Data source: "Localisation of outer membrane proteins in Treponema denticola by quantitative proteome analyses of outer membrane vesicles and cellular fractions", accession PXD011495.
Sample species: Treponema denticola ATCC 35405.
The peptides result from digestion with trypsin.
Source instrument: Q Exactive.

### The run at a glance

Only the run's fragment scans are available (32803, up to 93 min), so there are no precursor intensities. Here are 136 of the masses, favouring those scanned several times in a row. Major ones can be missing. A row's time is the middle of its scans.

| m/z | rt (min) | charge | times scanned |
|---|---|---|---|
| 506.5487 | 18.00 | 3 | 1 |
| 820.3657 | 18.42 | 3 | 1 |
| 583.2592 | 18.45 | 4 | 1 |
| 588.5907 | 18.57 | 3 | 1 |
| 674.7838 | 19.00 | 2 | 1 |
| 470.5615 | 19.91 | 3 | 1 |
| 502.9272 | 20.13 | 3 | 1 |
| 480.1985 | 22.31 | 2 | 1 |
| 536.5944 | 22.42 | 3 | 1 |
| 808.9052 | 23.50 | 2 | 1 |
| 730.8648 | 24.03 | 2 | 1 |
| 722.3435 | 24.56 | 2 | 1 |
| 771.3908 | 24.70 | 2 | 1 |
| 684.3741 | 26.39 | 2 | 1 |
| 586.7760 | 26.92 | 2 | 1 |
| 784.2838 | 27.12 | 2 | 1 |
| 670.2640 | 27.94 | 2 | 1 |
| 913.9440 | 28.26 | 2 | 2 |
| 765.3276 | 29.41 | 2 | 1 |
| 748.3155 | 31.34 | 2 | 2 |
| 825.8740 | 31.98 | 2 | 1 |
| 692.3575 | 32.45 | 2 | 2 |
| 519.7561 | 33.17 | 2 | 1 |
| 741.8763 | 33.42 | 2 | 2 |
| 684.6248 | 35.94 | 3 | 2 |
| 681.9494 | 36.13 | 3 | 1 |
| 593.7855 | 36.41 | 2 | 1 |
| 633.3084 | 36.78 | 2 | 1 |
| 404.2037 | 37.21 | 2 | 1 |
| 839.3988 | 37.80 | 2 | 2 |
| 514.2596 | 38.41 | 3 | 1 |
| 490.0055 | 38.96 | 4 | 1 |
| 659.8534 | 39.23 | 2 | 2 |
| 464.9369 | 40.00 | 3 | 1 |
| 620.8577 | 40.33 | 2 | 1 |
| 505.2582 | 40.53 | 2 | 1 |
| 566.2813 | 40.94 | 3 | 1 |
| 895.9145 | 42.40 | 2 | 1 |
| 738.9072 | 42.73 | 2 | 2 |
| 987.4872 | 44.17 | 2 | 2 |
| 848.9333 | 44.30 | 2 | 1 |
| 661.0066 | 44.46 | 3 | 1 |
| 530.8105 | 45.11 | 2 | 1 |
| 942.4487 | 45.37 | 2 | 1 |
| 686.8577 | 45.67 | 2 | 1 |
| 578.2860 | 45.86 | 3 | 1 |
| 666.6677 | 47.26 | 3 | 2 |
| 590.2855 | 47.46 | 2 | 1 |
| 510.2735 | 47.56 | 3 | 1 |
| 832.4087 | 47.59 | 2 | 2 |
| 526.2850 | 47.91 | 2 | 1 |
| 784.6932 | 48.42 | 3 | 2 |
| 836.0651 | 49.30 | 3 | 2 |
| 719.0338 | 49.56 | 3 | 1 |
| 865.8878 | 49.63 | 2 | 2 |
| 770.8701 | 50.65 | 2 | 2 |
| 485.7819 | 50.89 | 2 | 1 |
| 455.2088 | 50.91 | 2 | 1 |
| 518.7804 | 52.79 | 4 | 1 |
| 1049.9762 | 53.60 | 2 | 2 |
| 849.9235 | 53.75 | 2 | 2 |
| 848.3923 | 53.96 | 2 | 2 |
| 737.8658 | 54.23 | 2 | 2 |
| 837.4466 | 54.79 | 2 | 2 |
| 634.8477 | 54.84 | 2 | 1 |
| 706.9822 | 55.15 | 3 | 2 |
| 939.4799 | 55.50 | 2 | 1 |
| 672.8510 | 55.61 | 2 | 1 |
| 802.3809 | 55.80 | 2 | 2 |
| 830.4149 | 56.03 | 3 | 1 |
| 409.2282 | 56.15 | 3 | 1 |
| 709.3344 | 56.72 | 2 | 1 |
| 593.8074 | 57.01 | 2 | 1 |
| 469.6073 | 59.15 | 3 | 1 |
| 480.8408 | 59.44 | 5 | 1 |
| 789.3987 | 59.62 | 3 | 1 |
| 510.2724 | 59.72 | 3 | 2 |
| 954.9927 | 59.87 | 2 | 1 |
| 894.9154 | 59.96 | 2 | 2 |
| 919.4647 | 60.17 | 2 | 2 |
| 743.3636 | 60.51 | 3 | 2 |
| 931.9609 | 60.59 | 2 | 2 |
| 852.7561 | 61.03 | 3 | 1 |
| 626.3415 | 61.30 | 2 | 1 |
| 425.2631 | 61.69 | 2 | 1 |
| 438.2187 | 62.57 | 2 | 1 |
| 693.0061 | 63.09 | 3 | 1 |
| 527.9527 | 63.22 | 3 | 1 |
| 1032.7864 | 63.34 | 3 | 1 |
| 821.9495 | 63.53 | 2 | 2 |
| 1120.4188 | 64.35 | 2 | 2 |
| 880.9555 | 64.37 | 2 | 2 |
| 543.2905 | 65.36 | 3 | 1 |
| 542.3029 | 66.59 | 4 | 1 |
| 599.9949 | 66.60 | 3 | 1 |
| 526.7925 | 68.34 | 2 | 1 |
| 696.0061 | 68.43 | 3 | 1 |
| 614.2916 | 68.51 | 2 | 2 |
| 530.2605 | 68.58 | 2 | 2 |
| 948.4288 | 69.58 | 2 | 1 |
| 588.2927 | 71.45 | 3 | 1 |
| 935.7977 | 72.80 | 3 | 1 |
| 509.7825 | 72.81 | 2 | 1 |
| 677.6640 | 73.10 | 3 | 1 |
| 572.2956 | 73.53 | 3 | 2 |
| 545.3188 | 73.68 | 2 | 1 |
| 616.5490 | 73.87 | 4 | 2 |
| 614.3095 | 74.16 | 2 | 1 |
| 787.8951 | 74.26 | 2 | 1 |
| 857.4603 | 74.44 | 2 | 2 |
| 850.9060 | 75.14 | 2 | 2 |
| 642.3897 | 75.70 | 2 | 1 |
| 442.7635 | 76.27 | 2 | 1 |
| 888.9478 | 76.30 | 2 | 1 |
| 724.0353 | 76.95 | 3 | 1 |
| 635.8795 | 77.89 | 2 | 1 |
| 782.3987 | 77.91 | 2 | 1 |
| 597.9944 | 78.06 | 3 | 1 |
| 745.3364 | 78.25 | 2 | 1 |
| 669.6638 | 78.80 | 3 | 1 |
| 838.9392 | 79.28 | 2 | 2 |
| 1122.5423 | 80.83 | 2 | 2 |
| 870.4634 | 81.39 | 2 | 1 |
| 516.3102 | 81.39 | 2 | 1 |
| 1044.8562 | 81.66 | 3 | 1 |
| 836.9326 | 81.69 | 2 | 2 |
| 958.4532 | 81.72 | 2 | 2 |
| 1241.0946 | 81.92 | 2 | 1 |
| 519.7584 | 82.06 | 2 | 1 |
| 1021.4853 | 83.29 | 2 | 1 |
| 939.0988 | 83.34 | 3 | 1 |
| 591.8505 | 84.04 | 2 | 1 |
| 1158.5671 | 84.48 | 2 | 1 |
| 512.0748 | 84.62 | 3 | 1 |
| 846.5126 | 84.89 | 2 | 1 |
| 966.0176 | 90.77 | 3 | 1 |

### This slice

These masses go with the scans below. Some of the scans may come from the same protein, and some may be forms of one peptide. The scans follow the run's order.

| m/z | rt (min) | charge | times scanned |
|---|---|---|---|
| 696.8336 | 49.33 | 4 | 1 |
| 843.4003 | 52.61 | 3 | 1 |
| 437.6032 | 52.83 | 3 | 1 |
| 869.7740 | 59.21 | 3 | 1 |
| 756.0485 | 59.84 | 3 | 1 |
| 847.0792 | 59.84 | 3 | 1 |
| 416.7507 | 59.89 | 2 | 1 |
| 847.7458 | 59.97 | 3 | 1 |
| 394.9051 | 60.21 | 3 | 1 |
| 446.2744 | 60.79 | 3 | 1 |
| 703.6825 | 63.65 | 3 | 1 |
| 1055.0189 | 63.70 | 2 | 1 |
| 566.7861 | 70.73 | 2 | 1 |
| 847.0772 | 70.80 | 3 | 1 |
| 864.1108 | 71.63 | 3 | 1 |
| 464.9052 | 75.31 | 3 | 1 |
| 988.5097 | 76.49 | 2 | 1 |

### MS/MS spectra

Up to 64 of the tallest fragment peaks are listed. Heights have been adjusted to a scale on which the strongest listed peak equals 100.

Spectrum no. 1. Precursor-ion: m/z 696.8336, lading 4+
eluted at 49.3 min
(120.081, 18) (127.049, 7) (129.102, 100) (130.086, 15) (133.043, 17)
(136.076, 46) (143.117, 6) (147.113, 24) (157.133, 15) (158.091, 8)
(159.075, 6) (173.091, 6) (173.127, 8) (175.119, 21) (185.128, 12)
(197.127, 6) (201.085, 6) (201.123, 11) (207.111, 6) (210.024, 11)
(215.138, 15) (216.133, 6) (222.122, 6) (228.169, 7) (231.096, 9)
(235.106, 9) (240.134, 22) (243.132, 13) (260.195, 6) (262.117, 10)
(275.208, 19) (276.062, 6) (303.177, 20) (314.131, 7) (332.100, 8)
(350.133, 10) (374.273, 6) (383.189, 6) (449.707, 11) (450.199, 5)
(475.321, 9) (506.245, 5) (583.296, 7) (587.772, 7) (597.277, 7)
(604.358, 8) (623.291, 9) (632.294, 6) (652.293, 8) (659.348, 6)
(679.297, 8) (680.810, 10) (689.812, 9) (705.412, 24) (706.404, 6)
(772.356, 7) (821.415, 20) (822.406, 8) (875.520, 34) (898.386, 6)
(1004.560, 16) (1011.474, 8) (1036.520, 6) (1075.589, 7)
What each peak is: 120.081 -> Imm-F | 129.102 -> y1-H2O+ | 130.086 -> y1-NH3+ | 133.043 -> Imm-C(cam) | 136.076 -> Imm-Y | 147.113 -> y1+ | 173.091 -> AE-CO internal | 173.127 -> TV-CO internal | 197.127 -> LT-H2O internal | 201.085 -> AE internal | 201.123 -> TV internal | 207.111 -> YA-CO internal | 215.138 -> LT internal | 228.169 -> VK internal | 231.096 -> TE internal | 235.106 -> YA internal | 240.134 -> b2-H2O+ | 243.132 -> EI internal | 275.208 -> y2+ | 276.062 -> DC(cam) internal | 332.100 -> C(cam)GN internal | 350.133 -> YAD internal | 374.273 -> y3+ | 449.707 -> b8-H2O++ | 450.199 -> b8-NH3++ | 475.321 -> y4+ | 506.245 -> b9-H2O++ | 587.772 -> b10-H2O++ | 604.358 -> y5+ | 623.291 -> b11-H2O++ | 632.294 -> b11++ | 680.810 -> b12-H2O++ | 689.812 -> b12++ | 705.412 -> y6+ | 875.520 -> y8+ | 898.386 -> b8-H2O+ | 1004.560 -> y9+ | 1011.474 -> b9-H2O+ | 1075.589 -> y10+
First choice: EKGSTFHEIYADC(cam)GNAEGLTETVKK (confidence 0.90)
From: 3-oxoacyl-[acyl-carrier-protein] reductase (fabG, Q73Q46)

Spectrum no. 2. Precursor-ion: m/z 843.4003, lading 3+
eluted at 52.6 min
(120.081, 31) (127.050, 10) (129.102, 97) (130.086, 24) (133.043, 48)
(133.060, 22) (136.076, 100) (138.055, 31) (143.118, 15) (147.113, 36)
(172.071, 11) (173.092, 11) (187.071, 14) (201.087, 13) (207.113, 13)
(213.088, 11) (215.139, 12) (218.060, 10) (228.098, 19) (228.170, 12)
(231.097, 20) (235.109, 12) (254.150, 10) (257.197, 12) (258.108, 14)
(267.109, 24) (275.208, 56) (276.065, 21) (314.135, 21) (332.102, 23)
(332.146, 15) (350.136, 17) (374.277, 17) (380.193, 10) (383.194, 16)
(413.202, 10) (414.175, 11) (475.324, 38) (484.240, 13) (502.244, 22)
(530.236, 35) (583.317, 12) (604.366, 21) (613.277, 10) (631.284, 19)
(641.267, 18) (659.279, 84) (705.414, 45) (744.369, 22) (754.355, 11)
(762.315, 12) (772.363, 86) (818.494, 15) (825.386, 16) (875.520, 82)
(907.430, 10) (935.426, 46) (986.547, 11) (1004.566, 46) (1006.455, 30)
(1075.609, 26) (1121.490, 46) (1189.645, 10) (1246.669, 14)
What each peak is: 120.081 -> Imm-F | 127.050 -> b2-H2O+ | 129.102 -> y1-H2O+ | 130.086 -> y1-NH3+ | 133.043 -> Imm-C(cam) | 136.076 -> Imm-Y | 147.113 -> y1+ | 172.071 -> GN internal | 173.092 -> AE-CO internal | 187.071 -> AD internal | 201.087 -> AE internal | 207.113 -> YA-CO internal | 213.088 -> TE-H2O internal | 215.139 -> LT internal | 218.060 -> C(cam)G internal | 228.098 -> b3-H2O+ | 228.170 -> VK internal | 231.097 -> TE internal | 235.109 -> YA internal | 257.197 -> y2-H2O+ | 258.108 -> AEG internal | 267.109 -> HE internal | 275.208 -> y2+ | 276.065 -> DC(cam) internal | 314.135 -> TET-H2O internal | 332.102 -> C(cam)GN internal | 332.146 -> TET internal | 350.136 -> YAD internal | 374.277 -> y3+ | 380.193 -> HEI internal | 414.175 -> FHE internal | 475.324 -> y4+ | 502.244 -> a5+ | 530.236 -> b5+ | 604.366 -> y5+ | 631.284 -> a6+ | 641.267 -> b11++ | 659.279 -> b6+ | 705.414 -> y6+ | 744.369 -> a7+ | 754.355 -> b7-H2O+ | 762.315 -> b14++ | 772.363 -> b7+ | 818.494 -> y7+ | 875.520 -> y8+ | 907.430 -> a8+ | 935.426 -> b8+ | 986.547 -> y9-H2O+ | 1004.566 -> y9+ | 1006.455 -> b9+ | 1075.609 -> y10+ | 1121.490 -> b10+ | 1189.645 -> y11+ | 1246.669 -> y12+
First choice: GSTFHEIYADC(cam)GNAEGLTETVKK at M+1 (confidence 0.99)
From: 3-oxoacyl-[acyl-carrier-protein] reductase (fabG, Q73Q46)

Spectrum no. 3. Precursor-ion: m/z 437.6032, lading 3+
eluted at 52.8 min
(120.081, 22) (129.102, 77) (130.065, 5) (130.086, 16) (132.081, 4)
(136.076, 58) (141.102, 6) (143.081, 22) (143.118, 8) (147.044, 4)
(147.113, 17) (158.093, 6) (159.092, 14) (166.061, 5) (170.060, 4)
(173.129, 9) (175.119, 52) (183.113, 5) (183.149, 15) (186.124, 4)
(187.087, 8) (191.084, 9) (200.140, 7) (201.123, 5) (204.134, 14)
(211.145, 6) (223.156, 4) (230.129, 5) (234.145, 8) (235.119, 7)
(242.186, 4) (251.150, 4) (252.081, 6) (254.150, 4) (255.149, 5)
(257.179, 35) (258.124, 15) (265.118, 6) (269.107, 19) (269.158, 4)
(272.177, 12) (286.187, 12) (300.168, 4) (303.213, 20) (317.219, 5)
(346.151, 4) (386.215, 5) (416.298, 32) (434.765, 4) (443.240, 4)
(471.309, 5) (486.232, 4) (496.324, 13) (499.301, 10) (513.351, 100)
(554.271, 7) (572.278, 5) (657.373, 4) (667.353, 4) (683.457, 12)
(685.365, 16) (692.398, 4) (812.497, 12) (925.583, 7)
What each peak is: 158.093 -> y1-NH3+ | 159.092 -> Imm-W | 175.119 -> y1+ | 183.113 -> b2-NH3+ | 183.149 -> IP-CO internal | 200.140 -> b2+ | 211.145 -> IP internal | 230.129 -> AW-CO internal | 242.186 -> LK internal | 257.179 -> y4++ | 258.124 -> AW internal | 272.177 -> WI-CO internal | 286.187 -> y2-NH3+ | 300.168 -> WI internal | 303.213 -> y2+ | 386.215 -> b3+ | 416.298 -> y3+ | 471.309 -> a4+ | 486.232 -> WIEG internal | 496.324 -> y4-NH3+ | 499.301 -> b4+ | 513.351 -> y4+ | 657.373 -> a6+ | 667.353 -> b6-H2O+ | 683.457 -> y6+ | 685.365 -> b6+ | 812.497 -> y7+ | 925.583 -> y8+
First choice: KAWIEGIPLKR (confidence 0.99)
From: 3-oxoacyl-[acyl-carrier-protein] reductase (fabG, Q73Q46)

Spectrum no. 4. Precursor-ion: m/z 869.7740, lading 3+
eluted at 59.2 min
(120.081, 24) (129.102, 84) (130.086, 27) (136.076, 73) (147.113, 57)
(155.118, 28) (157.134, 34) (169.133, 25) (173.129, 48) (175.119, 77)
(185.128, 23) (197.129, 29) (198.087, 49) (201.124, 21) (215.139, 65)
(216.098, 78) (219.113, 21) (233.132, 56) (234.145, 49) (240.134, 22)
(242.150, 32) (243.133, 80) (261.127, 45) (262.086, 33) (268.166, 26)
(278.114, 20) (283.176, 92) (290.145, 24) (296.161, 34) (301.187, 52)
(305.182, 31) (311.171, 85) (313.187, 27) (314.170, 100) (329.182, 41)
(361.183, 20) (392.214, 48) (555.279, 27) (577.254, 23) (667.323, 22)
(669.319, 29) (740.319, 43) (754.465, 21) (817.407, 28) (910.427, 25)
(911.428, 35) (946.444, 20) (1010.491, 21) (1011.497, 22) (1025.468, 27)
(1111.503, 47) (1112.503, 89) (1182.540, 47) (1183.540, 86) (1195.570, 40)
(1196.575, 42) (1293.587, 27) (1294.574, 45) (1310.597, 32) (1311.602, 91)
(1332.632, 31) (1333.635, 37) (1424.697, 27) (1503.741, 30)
What each peak is: 129.102 -> y1-H2O+ | 130.086 -> y1-NH3+ | 136.076 -> Imm-Y | 147.113 -> y1+ | 198.087 -> b3-H2O+ | 216.098 -> b3+ | 234.145 -> y2+ | 301.187 -> a4+ | 305.182 -> y3+ | 311.171 -> b4-H2O+ | 329.182 -> b4+ | 392.214 -> y4+ | 555.279 -> y5+ | 669.319 -> y6+ | 1010.491 -> y10+ | 1011.497 -> y10+ 13C | 1195.570 -> y12+ | 1196.575 -> y12+ 13C | 1332.632 -> y13+ | 1333.635 -> y13+ 13C
First choice: AGSIINM(ox)TSIVGLHGQGGQVNYSASK at M+2 (confidence 0.90)
From: 3-oxoacyl-[acyl-carrier-protein] reductase (fabG, Q73Q46)

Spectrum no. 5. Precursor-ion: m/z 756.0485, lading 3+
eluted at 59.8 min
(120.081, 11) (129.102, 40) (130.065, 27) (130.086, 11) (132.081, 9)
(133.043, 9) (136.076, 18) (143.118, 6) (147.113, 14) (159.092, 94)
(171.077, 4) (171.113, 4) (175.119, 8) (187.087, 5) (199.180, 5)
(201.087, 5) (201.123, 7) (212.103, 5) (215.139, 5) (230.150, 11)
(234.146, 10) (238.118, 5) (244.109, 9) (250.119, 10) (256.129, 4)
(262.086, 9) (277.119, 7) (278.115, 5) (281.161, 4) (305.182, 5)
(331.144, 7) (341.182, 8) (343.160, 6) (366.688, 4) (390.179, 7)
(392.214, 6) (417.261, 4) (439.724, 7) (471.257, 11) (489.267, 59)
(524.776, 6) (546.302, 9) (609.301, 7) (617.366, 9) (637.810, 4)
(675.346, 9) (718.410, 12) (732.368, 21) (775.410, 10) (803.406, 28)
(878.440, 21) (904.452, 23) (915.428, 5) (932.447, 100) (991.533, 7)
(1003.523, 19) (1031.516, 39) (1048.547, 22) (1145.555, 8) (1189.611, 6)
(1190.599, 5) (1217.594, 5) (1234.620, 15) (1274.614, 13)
What each peak is: 120.081 -> Imm-F | 129.102 -> y1-H2O+ | 130.086 -> y1-NH3+ | 133.043 -> Imm-C(cam) | 143.118 -> GL-CO internal | 147.113 -> y1+ | 159.092 -> Imm-W | 171.113 -> GL internal | 201.087 -> AE internal | 230.150 -> TK internal | 234.146 -> y2+ | 238.118 -> PSA-H2O internal | 244.109 -> WG internal | 256.129 -> PSA internal | 262.086 -> C(cam)T internal | 305.182 -> y3+ | 331.144 -> GLC(cam) internal | 343.160 -> PSAS internal | 366.688 -> b6++ | 390.179 -> C(cam)TK internal | 392.214 -> y4+ | 417.261 -> b3+ | 439.724 -> y8++ | 471.257 -> y5-H2O+ | 489.267 -> y5+ | 524.776 -> y10++ | 546.302 -> b4+ | 609.301 -> b10++ | 617.366 -> y6+ | 637.810 -> b11++ | 675.346 -> b5+ | 718.410 -> y7+ | 732.368 -> b6+ | 775.410 -> a7+ | 803.406 -> b7+ | 878.440 -> y8+ | 904.452 -> a8+ | 915.428 -> b8-NH3+ | 932.447 -> b8+ | 991.533 -> y9+ | 1003.523 -> a9+ | 1031.516 -> b9+ | 1048.547 -> y10+ | 1217.594 -> b10+ | 1234.620 -> y11+ | 1274.614 -> b11+
First choice: RFIEEGAEVWGLC(cam)TKPSASK at M+1 (confidence 0.99)
From: 3-oxoacyl-[acyl-carrier-protein] reductase (fabG, Q73Q46)

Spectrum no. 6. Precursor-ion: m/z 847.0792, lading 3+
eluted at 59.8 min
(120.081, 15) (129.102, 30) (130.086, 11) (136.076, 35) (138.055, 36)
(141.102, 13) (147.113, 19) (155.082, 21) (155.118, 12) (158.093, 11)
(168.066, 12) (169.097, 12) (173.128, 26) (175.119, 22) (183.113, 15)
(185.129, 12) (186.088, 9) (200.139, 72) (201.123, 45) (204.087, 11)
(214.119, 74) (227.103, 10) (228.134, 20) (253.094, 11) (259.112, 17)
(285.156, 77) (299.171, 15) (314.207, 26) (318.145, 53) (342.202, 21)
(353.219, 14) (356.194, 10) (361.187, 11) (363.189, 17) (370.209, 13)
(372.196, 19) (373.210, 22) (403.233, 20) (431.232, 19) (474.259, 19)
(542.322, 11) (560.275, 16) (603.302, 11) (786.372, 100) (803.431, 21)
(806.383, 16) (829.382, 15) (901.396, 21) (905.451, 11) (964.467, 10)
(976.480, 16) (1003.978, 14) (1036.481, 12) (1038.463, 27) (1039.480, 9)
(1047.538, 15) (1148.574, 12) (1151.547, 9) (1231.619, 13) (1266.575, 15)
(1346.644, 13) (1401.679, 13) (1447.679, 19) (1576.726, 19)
What each peak is: 129.102 -> y1-H2O+ | 130.086 -> y1-NH3+ | 136.076 -> Imm-Y | 147.113 -> y1+ | 214.119 -> b2+ | 285.156 -> b3+ | 299.171 -> NAI internal | 318.145 -> PGY internal | 353.219 -> AIAP internal | 356.194 -> AAVN internal | 370.209 -> NAIA internal | 431.232 -> PGYI internal | 560.275 -> PGYIE internal | 806.383 -> y6+ | 905.451 -> y7+ | 976.480 -> y8+ | 1148.574 -> y10+ | 1346.644 -> y12-CH4SO+ | 1447.679 -> y13-CH4SO+ | 1576.726 -> y14-CH4SO+
First choice: VNAIAPGYIETDM(ox)TAAVNEEMRK (confidence 0.90)
From: 3-oxoacyl-[acyl-carrier-protein] reductase (fabG, Q73Q46)

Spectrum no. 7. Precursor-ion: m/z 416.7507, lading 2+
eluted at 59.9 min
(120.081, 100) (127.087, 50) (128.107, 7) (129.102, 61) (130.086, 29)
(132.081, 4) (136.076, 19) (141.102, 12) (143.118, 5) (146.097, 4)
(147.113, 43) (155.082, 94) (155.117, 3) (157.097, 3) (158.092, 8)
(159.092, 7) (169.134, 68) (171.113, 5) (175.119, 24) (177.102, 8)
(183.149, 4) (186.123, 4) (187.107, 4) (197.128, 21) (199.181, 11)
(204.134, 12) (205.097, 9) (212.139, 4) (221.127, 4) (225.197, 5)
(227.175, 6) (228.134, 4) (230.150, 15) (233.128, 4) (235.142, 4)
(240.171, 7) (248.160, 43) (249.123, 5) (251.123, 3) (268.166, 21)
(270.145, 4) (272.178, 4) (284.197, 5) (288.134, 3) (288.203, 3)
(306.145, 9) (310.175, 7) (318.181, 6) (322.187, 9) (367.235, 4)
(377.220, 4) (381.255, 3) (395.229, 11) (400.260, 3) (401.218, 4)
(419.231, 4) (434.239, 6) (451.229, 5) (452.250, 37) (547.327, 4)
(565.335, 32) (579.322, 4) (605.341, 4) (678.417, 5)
What each peak is: 120.081 -> Imm-F | 127.087 -> a2+ | 129.102 -> y1-H2O+ | 130.086 -> y1-NH3+ | 143.118 -> GL-CO internal | 147.113 -> y1+ | 155.082 -> b2+ | 171.113 -> GL internal | 177.102 -> GF-CO internal | 199.181 -> LI-CO internal | 205.097 -> GF internal | 221.127 -> FT-CO internal | 227.175 -> LI internal | 230.150 -> y2-H2O+ | 240.171 -> a3+ | 248.160 -> y2+ | 249.123 -> FT internal | 268.166 -> b3+ | 284.197 -> GLI internal | 288.134 -> GFT-H2O internal | 306.145 -> GFT internal | 318.181 -> IGF internal | 377.220 -> y3-H2O+ | 395.229 -> y3+ | 419.231 -> IGFT internal | 434.239 -> y4-H2O+ | 452.250 -> y4+ | 547.327 -> y5-H2O+ | 565.335 -> y5+ | 678.417 -> y6+
First choice: (+26)-AGLIGFTK (confidence 0.90)
From: 3-oxoacyl-[acyl-carrier-protein] reductase (fabG, Q73Q46)

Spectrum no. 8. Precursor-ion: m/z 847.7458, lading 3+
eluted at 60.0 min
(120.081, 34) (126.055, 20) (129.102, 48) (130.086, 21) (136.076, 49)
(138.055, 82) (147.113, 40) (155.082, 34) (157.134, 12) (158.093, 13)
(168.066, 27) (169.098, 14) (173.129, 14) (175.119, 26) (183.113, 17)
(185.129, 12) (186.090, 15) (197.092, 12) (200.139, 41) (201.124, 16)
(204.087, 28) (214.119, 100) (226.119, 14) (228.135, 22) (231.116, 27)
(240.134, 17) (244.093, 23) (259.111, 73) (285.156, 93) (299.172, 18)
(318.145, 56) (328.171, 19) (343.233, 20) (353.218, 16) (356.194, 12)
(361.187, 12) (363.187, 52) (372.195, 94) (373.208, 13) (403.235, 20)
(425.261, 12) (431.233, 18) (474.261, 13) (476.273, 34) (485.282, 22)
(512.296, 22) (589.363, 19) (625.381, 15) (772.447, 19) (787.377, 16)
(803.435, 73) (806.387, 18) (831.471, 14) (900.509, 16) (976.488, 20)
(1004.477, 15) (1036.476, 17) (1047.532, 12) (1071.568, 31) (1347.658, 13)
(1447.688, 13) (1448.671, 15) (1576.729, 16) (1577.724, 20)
What each peak is: 129.102 -> y1-H2O+ | 130.086 -> y1-NH3+ | 136.076 -> Imm-Y | 147.113 -> y1+ | 197.092 -> b2-NH3+ | 214.119 -> b2+ | 226.119 -> APG internal | 285.156 -> b3+ | 299.172 -> NAI internal | 318.145 -> PGY internal | 353.218 -> AIAP internal | 356.194 -> AAVN internal | 806.387 -> y6+ | 976.488 -> y8+ | 1047.532 -> y9+ | 1447.688 -> y13-CH4SO+ | 1576.729 -> y14-CH4SO+ | 1577.724 -> y14-CH4SO+ 13C
First choice: VNAIAPGYIETDM(ox)TAAVNEEMRK at M+2 (confidence 0.85); alternatively another sequence or form (confidence 0.15)
From: 3-oxoacyl-[acyl-carrier-protein] reductase (fabG, Q73Q46)

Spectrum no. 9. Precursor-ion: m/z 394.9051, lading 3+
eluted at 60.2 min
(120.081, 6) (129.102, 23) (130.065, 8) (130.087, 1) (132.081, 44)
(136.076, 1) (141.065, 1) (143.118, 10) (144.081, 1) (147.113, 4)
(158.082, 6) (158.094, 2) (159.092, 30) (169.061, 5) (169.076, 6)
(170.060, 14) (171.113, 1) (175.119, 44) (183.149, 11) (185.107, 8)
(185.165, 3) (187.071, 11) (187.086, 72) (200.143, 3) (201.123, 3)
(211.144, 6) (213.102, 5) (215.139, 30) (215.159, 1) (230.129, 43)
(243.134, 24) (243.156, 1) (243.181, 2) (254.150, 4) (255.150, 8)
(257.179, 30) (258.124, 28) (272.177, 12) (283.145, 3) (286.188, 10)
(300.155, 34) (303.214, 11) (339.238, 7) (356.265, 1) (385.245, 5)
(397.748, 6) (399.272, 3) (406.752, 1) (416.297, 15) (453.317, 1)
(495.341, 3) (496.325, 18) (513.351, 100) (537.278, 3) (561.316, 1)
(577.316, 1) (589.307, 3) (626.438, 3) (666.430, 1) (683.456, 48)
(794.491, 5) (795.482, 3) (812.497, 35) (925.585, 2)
Relative to scan 3, this peptide measures about 128.09 Da lighter. Recurring here: scan 3's y1+, y2+, y3+, y4+, y4++, y6+, y7+ and y8+. Shifted by that mass: scan 3's b3+ to 258.124 (b2+ here).
What each peak is: 143.118 -> GI-CO internal | 158.094 -> y1-NH3+ | 159.092 -> Imm-W | 169.061 -> EG-H2O internal | 171.113 -> GI internal | 175.119 -> y1+ | 183.149 -> IP-CO internal | 187.071 -> EG internal | 211.144 -> IP internal | 215.139 -> IE-CO internal | 230.129 -> a2+ | 243.134 -> IE internal | 257.179 -> y4++ | 258.124 -> b2+ | 286.188 -> y2-NH3+ | 300.155 -> IEG internal | 303.214 -> y2+ | 339.238 -> PLK internal | 397.748 -> y7-H2O++ | 399.272 -> y3-NH3+ | 406.752 -> y7++ | 416.297 -> y3+ | 495.341 -> y4-H2O+ | 496.325 -> y4-NH3+ | 513.351 -> y4+ | 626.438 -> y5+ | 666.430 -> y6-NH3+ | 683.456 -> y6+ | 794.491 -> y7-H2O+ | 812.497 -> y7+ | 925.585 -> y8+
First choice: AWIEGIPLKR (confidence 0.99)
From: 3-oxoacyl-[acyl-carrier-protein] reductase (fabG, Q73Q46)

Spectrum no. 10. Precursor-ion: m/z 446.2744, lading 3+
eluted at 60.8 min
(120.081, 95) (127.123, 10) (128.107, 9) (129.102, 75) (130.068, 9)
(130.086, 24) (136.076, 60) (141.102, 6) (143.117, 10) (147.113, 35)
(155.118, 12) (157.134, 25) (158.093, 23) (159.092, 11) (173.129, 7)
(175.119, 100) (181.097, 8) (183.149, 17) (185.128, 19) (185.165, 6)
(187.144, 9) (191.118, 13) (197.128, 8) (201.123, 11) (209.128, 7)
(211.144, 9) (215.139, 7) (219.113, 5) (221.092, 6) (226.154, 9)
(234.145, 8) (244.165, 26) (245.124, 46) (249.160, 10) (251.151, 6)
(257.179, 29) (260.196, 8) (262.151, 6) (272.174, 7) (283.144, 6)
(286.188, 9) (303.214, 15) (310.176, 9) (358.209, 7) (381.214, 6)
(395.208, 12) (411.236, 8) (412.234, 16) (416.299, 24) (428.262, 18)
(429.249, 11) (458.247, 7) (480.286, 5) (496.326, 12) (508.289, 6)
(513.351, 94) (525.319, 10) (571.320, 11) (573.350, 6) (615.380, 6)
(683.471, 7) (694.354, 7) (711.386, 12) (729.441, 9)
Compared with scan 3, this peptide measures about 26.01 Da heavier. Recurring here: scan 3's y1+, y2+, y3+, y4+ and y4++. Shifted by that mass: scan 3's b2+ to 226.154, b3+ to 412.234, b4+ to 525.319, b6+ to 711.386.
What each peak is: 127.123 -> a1+ | 155.118 -> b1+ | 158.093 -> y1-NH3+ | 159.092 -> Imm-W | 175.119 -> y1+ | 209.128 -> b2-NH3+ | 226.154 -> b2+ | 257.179 -> y4++ | 286.188 -> y2-NH3+ | 303.214 -> y2+ | 395.208 -> b3-NH3+ | 412.234 -> b3+ | 416.299 -> y3+ | 496.326 -> y4-NH3+ | 508.289 -> b4-NH3+ | 513.351 -> y4+ | 525.319 -> b4+ | 694.354 -> b6-NH3+ | 711.386 -> b6+
First choice: (+26)-KAWIEGIPLKR (confidence 0.85); alternatively another sequence or form (confidence 0.15)
From: 3-oxoacyl-[acyl-carrier-protein] reductase (fabG, Q73Q46)

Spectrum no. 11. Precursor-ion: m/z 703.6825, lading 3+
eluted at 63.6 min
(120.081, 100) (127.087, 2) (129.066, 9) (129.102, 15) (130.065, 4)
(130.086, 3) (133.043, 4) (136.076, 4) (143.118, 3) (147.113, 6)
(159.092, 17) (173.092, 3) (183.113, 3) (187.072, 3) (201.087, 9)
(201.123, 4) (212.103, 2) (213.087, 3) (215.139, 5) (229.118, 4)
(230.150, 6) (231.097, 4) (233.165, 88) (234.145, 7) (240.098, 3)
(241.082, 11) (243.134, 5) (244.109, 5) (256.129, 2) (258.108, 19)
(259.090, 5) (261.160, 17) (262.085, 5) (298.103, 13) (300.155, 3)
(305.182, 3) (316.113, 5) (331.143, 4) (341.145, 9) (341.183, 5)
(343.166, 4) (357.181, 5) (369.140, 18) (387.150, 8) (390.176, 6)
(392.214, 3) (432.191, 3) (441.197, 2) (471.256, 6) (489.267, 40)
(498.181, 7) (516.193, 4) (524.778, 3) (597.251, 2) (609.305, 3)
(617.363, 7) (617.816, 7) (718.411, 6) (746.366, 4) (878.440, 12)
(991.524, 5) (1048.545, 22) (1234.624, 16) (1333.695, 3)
What each peak is: 120.081 -> Imm-F | 129.066 -> GA internal | 129.102 -> y1-H2O+ | 130.086 -> y1-NH3+ | 133.043 -> Imm-C(cam) | 147.113 -> y1+ | 159.092 -> Imm-W | 173.092 -> AE-CO internal | 187.072 -> EG internal | 201.087 -> AE internal | 201.123 -> EV-CO internal | 215.139 -> IE-CO internal | 229.118 -> EV internal | 230.150 -> TK internal | 231.097 -> EE-CO internal | 233.165 -> a2+ | 234.145 -> y2+ | 240.098 -> EGA-H2O internal | 241.082 -> EE-H2O internal | 243.134 -> IE internal | 244.109 -> WG internal | 256.129 -> PSA internal | 258.108 -> EGA internal | 259.090 -> EE internal | 261.160 -> b2+ | 262.085 -> C(cam)T internal | 298.103 -> EEG-H2O internal | 300.155 -> AEV internal | 305.182 -> y3+ | 316.113 -> EEG internal | 331.143 -> GLC(cam) internal | 387.150 -> EEGA internal | 392.214 -> y4+ | 432.191 -> GLC(cam)T internal | 471.256 -> y5-H2O+ | 489.267 -> y5+ | 524.778 -> y10++ | 609.305 -> y11-NH3++ | 617.363 -> y6+ | 617.816 -> y11++ | 718.411 -> y7+ | 878.440 -> y8+ | 991.524 -> y9+ | 1048.545 -> y10+ | 1234.624 -> y11+ | 1333.695 -> y12+
First choice: FIEEGAEVWGLC(cam)TKPSASK (confidence 0.99)
From: 3-oxoacyl-[acyl-carrier-protein] reductase (fabG, Q73Q46)

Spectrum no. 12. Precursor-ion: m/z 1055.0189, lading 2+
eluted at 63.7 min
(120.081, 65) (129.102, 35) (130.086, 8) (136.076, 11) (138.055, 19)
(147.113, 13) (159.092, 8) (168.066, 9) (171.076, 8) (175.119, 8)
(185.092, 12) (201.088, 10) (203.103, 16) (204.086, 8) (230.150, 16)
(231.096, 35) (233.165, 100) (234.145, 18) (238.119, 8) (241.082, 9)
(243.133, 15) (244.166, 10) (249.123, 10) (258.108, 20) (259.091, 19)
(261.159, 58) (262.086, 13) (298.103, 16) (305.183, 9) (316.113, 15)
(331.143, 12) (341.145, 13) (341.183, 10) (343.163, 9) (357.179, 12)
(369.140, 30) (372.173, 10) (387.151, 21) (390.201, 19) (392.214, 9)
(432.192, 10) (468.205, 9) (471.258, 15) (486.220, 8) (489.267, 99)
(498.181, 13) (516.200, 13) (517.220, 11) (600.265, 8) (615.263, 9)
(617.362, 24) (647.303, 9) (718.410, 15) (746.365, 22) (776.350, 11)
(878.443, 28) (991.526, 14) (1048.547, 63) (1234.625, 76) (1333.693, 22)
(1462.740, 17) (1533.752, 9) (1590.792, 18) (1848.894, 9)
Same neutral mass as scan 11, at another charge and at about the same time. Shared peaks include scan 11's y5+, y6+, y7+, y8+, y9+, y10+, y11+ and y12+.
What each peak is: 120.081 -> Imm-F | 129.102 -> y1-H2O+ | 130.086 -> y1-NH3+ | 147.113 -> y1+ | 159.092 -> Imm-W | 185.092 -> PS internal | 201.088 -> AE internal | 230.150 -> TK internal | 231.096 -> EE-CO internal | 233.165 -> a2+ | 234.145 -> y2+ | 241.082 -> EE-H2O internal | 243.133 -> IE internal | 258.108 -> EGA internal | 259.091 -> EE internal | 261.159 -> b2+ | 262.086 -> C(cam)T internal | 298.103 -> EEG-H2O internal | 305.183 -> y3+ | 316.113 -> EEG internal | 331.143 -> GLC(cam) internal | 343.163 -> PSAS internal | 357.179 -> GAEV internal | 387.151 -> EEGA internal | 390.201 -> b3+ | 392.214 -> y4+ | 432.192 -> GLC(cam)T internal | 471.258 -> y5-H2O+ | 489.267 -> y5+ | 517.220 -> WGLC(cam) internal | 617.362 -> y6+ | 647.303 -> b6+ | 718.410 -> y7+ | 776.350 -> b7+ | 878.443 -> y8+ | 991.526 -> y9+ | 1048.547 -> y10+ | 1234.625 -> y11+ | 1333.693 -> y12+ | 1462.740 -> y13+ | 1590.792 -> y15+ | 1848.894 -> y17+
First choice: FIEEGAEVWGLC(cam)TKPSASK (confidence 0.99)
From: 3-oxoacyl-[acyl-carrier-protein] reductase (fabG, Q73Q46)

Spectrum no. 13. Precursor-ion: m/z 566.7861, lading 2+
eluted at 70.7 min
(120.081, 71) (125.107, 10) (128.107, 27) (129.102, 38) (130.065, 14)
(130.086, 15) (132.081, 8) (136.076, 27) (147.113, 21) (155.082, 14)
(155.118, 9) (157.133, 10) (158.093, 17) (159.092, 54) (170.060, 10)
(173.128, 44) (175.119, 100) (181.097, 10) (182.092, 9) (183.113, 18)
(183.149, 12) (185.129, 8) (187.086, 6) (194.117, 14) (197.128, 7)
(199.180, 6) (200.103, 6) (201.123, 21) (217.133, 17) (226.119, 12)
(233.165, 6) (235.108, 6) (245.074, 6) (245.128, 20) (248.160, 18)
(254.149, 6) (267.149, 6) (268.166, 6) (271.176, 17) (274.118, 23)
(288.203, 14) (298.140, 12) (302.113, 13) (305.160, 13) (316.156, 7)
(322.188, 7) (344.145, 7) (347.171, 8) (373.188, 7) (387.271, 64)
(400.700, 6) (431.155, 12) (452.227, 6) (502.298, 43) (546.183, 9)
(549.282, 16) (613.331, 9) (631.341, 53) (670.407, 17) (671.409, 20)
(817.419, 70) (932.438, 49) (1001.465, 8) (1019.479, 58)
What each peak is: 158.093 -> y1-NH3+ | 159.092 -> Imm-W | 173.128 -> a2+ | 175.119 -> y1+ | 183.113 -> b2-H2O+ | 201.123 -> b2+ | 245.074 -> ED internal | 271.176 -> y2-NH3+ | 274.118 -> DW-CO internal | 288.203 -> y2+ | 298.140 -> b3-H2O+ | 302.113 -> DW internal | 344.145 -> EDV internal | 387.271 -> y3+ | 400.700 -> y6-NH3++ | 431.155 -> DWE internal | 502.298 -> y4+ | 546.183 -> DWED internal | 613.331 -> y5-H2O+ | 631.341 -> y5+ | 817.419 -> y6+ | 932.438 -> y7+ | 1001.465 -> y8-H2O+ | 1019.479 -> y8+
First choice: LSDWEDVLR (confidence 0.99)
From: 3-oxoacyl-[acyl-carrier-protein] reductase (fabG, Q73Q46)

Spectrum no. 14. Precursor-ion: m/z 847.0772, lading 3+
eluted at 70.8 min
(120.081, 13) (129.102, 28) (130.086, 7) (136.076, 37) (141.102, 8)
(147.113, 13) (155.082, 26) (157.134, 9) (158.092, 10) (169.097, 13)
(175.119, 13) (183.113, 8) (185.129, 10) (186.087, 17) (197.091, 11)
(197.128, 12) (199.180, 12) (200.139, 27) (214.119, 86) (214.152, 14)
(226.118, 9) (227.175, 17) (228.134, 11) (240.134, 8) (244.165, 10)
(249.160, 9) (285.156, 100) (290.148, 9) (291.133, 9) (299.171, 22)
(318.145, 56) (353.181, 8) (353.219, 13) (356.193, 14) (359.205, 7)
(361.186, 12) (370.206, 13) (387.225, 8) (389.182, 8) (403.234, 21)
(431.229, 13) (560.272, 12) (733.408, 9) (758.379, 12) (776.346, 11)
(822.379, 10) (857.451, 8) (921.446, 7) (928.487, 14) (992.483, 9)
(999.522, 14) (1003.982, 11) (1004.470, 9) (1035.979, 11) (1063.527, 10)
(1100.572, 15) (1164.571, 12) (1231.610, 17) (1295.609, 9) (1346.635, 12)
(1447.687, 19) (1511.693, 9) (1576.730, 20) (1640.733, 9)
The same precursor as scan 6, but 11 min later. A modification may sit on another residue here, which would move the fragments between the two sites. Recurring here: scan 6's b2+, b3+ and y1+.
What each peak is: 129.102 -> y1-H2O+ | 130.086 -> y1-NH3+ | 136.076 -> Imm-Y | 147.113 -> y1+ | 197.091 -> b2-NH3+ | 214.119 -> b2+ | 226.118 -> APG internal | 285.156 -> b3+ | 290.148 -> y4++ | 299.171 -> NAI internal | 318.145 -> PGY internal | 353.219 -> AIAP internal | 356.193 -> AAVN internal | 370.206 -> NAIA internal | 389.182 -> APGY internal | 431.229 -> PGYI internal | 560.272 -> PGYIE internal | 758.379 -> y6-CH4SO+ | 822.379 -> y6+ | 857.451 -> y7-CH4SO+ | 921.446 -> y7+ | 928.487 -> y8-CH4SO+ | 992.483 -> y8+ | 999.522 -> y9-CH4SO+ | 1003.982 -> y18-CH4SO++ | 1035.979 -> y18++ | 1063.527 -> y9+ | 1100.572 -> y10-CH4SO+ | 1164.571 -> y10+ | 1231.610 -> y11-CH4SO+ | 1295.609 -> y11+ | 1346.635 -> y12-CH4SO+ | 1447.687 -> y13-CH4SO+ | 1511.693 -> y13+ | 1576.730 -> y14-CH4SO+ | 1640.733 -> y14+
First choice: VNAIAPGYIETDMTAAVNEEM(ox)RK (confidence 0.98)
From: 3-oxoacyl-[acyl-carrier-protein] reductase (fabG, Q73Q46)

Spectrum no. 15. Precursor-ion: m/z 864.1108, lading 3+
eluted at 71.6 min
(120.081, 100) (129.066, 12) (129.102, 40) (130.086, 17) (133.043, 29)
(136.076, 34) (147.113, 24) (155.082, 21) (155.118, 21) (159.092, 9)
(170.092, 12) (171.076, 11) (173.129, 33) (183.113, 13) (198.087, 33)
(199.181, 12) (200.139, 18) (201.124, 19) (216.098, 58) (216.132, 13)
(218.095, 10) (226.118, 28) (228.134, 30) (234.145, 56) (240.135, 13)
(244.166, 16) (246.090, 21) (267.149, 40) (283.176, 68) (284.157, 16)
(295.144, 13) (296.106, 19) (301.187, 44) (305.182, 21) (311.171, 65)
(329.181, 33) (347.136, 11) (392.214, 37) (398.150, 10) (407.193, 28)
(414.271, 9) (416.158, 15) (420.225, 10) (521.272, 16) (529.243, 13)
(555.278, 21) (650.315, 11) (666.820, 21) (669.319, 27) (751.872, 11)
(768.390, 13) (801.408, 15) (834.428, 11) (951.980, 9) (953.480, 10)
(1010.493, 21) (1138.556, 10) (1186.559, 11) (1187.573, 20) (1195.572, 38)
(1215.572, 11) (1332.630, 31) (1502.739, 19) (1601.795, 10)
What each peak is: 129.066 -> b2+ | 129.102 -> y1-H2O+ | 130.086 -> y1-NH3+ | 136.076 -> Imm-Y | 147.113 -> y1+ | 173.129 -> SI-CO internal | 183.113 -> SI-H2O internal | 198.087 -> b3-H2O+ | 200.139 -> IN-CO internal | 201.124 -> SI internal | 216.098 -> b3+ | 216.132 -> y2-H2O+ | 218.095 -> NM-CO internal | 228.134 -> IN internal | 234.145 -> y2+ | 246.090 -> NM internal | 301.187 -> a4+ | 305.182 -> y3+ | 311.171 -> b4-H2O+ | 329.181 -> b4+ | 347.136 -> NMT internal | 392.214 -> y4+ | 555.278 -> y5+ | 666.820 -> y13++ | 669.319 -> y6+ | 751.872 -> y15++ | 768.390 -> y7+ | 801.408 -> y16++ | 951.980 -> y19++ | 1010.493 -> y10+ | 1138.556 -> y11+ | 1195.572 -> y12+ | 1332.630 -> y13+ | 1502.739 -> y15+ | 1601.795 -> y16+
First choice: AGSIINMTSIVGLHGQGGQVNYSASK at M+1 (confidence 0.98)
From: 3-oxoacyl-[acyl-carrier-protein] reductase (fabG, Q73Q46)

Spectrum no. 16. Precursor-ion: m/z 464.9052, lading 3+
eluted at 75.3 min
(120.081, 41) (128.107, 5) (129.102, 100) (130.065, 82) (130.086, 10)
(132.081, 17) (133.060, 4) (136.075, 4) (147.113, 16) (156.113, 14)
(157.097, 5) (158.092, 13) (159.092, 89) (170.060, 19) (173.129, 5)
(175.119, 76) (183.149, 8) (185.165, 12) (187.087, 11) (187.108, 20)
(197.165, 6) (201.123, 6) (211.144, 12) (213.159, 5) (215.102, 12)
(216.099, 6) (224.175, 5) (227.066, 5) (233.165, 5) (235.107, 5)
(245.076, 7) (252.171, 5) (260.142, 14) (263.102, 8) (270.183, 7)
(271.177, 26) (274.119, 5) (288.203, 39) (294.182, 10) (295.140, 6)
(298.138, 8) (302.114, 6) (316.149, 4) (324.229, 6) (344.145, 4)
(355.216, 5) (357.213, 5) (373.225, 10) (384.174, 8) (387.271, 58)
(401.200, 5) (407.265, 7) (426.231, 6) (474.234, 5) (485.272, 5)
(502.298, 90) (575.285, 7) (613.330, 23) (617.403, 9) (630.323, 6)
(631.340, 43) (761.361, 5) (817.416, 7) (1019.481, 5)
What each peak is: 158.092 -> y1-NH3+ | 159.092 -> Imm-W | 173.129 -> LS-CO internal | 175.119 -> y1+ | 185.165 -> VL-CO internal | 187.108 -> DV-CO internal | 201.123 -> LS internal | 213.159 -> VL internal | 215.102 -> DV internal | 227.066 -> ED-H2O internal | 245.076 -> ED internal | 260.142 -> b2+ | 271.177 -> y2-NH3+ | 274.119 -> DW-CO internal | 288.203 -> y2+ | 298.138 -> LSD-H2O internal | 302.114 -> DW internal | 316.149 -> LSD internal | 344.145 -> EDV internal | 355.216 -> b3-H2O+ | 373.225 -> b3+ | 387.271 -> y3+ | 485.272 -> y4-NH3+ | 502.298 -> y4+ | 575.285 -> b5+ | 613.330 -> y5-H2O+ | 631.340 -> y5+ | 761.361 -> b6+ | 817.416 -> y6+ | 1019.481 -> y8+
First choice: MKLSDWEDVLR at M+1 (confidence 0.98)
From: 3-oxoacyl-[acyl-carrier-protein] reductase (fabG, Q73Q46)

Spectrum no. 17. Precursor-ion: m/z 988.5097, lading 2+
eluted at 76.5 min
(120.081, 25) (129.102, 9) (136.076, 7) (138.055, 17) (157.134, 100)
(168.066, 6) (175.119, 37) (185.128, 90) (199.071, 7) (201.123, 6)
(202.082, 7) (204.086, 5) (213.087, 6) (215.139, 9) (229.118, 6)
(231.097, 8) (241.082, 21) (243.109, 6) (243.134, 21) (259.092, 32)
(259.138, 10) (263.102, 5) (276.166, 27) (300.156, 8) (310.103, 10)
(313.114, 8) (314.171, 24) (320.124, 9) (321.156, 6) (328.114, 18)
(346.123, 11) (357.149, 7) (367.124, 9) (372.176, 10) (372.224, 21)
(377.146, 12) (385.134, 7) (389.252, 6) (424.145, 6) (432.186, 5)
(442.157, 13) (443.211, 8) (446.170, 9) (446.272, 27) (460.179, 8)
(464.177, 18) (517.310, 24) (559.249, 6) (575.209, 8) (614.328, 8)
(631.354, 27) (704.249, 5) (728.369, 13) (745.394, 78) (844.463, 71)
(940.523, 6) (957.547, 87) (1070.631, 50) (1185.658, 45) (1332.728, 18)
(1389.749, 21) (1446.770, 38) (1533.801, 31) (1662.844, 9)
What each peak is: 120.081 -> Imm-F | 157.134 -> a2+ | 175.119 -> y1+ | 185.128 -> b2+ | 201.123 -> DI-CO internal | 202.082 -> SGG internal | 215.139 -> IT internal | 229.118 -> DI internal | 231.097 -> EE-CO internal | 241.082 -> EE-H2O internal | 243.109 -> NAG internal | 243.134 -> LE internal | 259.092 -> EE internal | 259.138 -> y2-NH3+ | 263.102 -> FD internal | 276.166 -> y2+ | 314.171 -> b3+ | 320.124 -> GFD internal | 328.114 -> EES-H2O internal | 346.123 -> EES internal | 357.149 -> NNAG internal | 372.176 -> LEE internal | 372.224 -> y3-NH3+ | 377.146 -> GGFD internal | 389.252 -> y3+ | 443.211 -> b4+ | 446.272 -> y4+ | 517.310 -> y5+ | 614.328 -> y6-NH3+ | 631.354 -> y6+ | 728.369 -> y7-NH3+ | 745.394 -> y7+ | 844.463 -> y8+ | 940.523 -> y9-NH3+ | 957.547 -> y9+ | 1070.631 -> y10+ | 1185.658 -> y11+ | 1332.728 -> y12+ | 1389.749 -> y13+ | 1446.770 -> y14+ | 1533.801 -> y15+ | 1662.844 -> y16+
First choice: ALEESGGFDILVNNAGITR (confidence 0.99)
From: 3-oxoacyl-[acyl-carrier-protein] reductase (fabG, Q73Q46)

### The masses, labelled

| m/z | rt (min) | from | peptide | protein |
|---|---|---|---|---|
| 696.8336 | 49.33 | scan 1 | EKGSTFHEIYADC(cam)GNAEGLTETVKK | fabG |
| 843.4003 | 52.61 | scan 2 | GSTFHEIYADC(cam)GNAEGLTETVKK at M+1 | fabG |
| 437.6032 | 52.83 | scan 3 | KAWIEGIPLKR | fabG |
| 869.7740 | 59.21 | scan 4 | AGSIINM(ox)TSIVGLHGQGGQVNYSASK at M+2 | fabG |
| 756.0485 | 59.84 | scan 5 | RFIEEGAEVWGLC(cam)TKPSASK at M+1 | fabG |
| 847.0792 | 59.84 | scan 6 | VNAIAPGYIETDM(ox)TAAVNEEMRK | fabG |
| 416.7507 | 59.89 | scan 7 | (+26)-AGLIGFTK | fabG |
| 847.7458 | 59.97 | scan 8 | VNAIAPGYIETDM(ox)TAAVNEEMRK at M+2 | fabG |
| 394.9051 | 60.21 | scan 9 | AWIEGIPLKR | fabG |
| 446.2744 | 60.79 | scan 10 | (+26)-KAWIEGIPLKR | fabG |
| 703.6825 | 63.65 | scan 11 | FIEEGAEVWGLC(cam)TKPSASK | fabG |
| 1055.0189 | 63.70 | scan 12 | FIEEGAEVWGLC(cam)TKPSASK | fabG |
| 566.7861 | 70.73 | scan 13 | LSDWEDVLR | fabG |
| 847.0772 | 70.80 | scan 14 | VNAIAPGYIETDMTAAVNEEM(ox)RK | fabG |
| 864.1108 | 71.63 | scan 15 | AGSIINMTSIVGLHGQGGQVNYSASK at M+1 | fabG |
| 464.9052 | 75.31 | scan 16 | MKLSDWEDVLR at M+1 | fabG |
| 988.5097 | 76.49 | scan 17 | ALEESGGFDILVNNAGITR | fabG |

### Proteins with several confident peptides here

- Scans 1, 2, 3, 4, 5, 6, 7, 8, 9, 10, 11, 12, 13, 14, 15, 16 and 17: 12 peptides of 3-oxoacyl-[acyl-carrier-protein] reductase (fabG, Q73Q46). These scans cover residues 24-43, 52-95, 102-112, 134-167 and 180-212 of its 247 residues.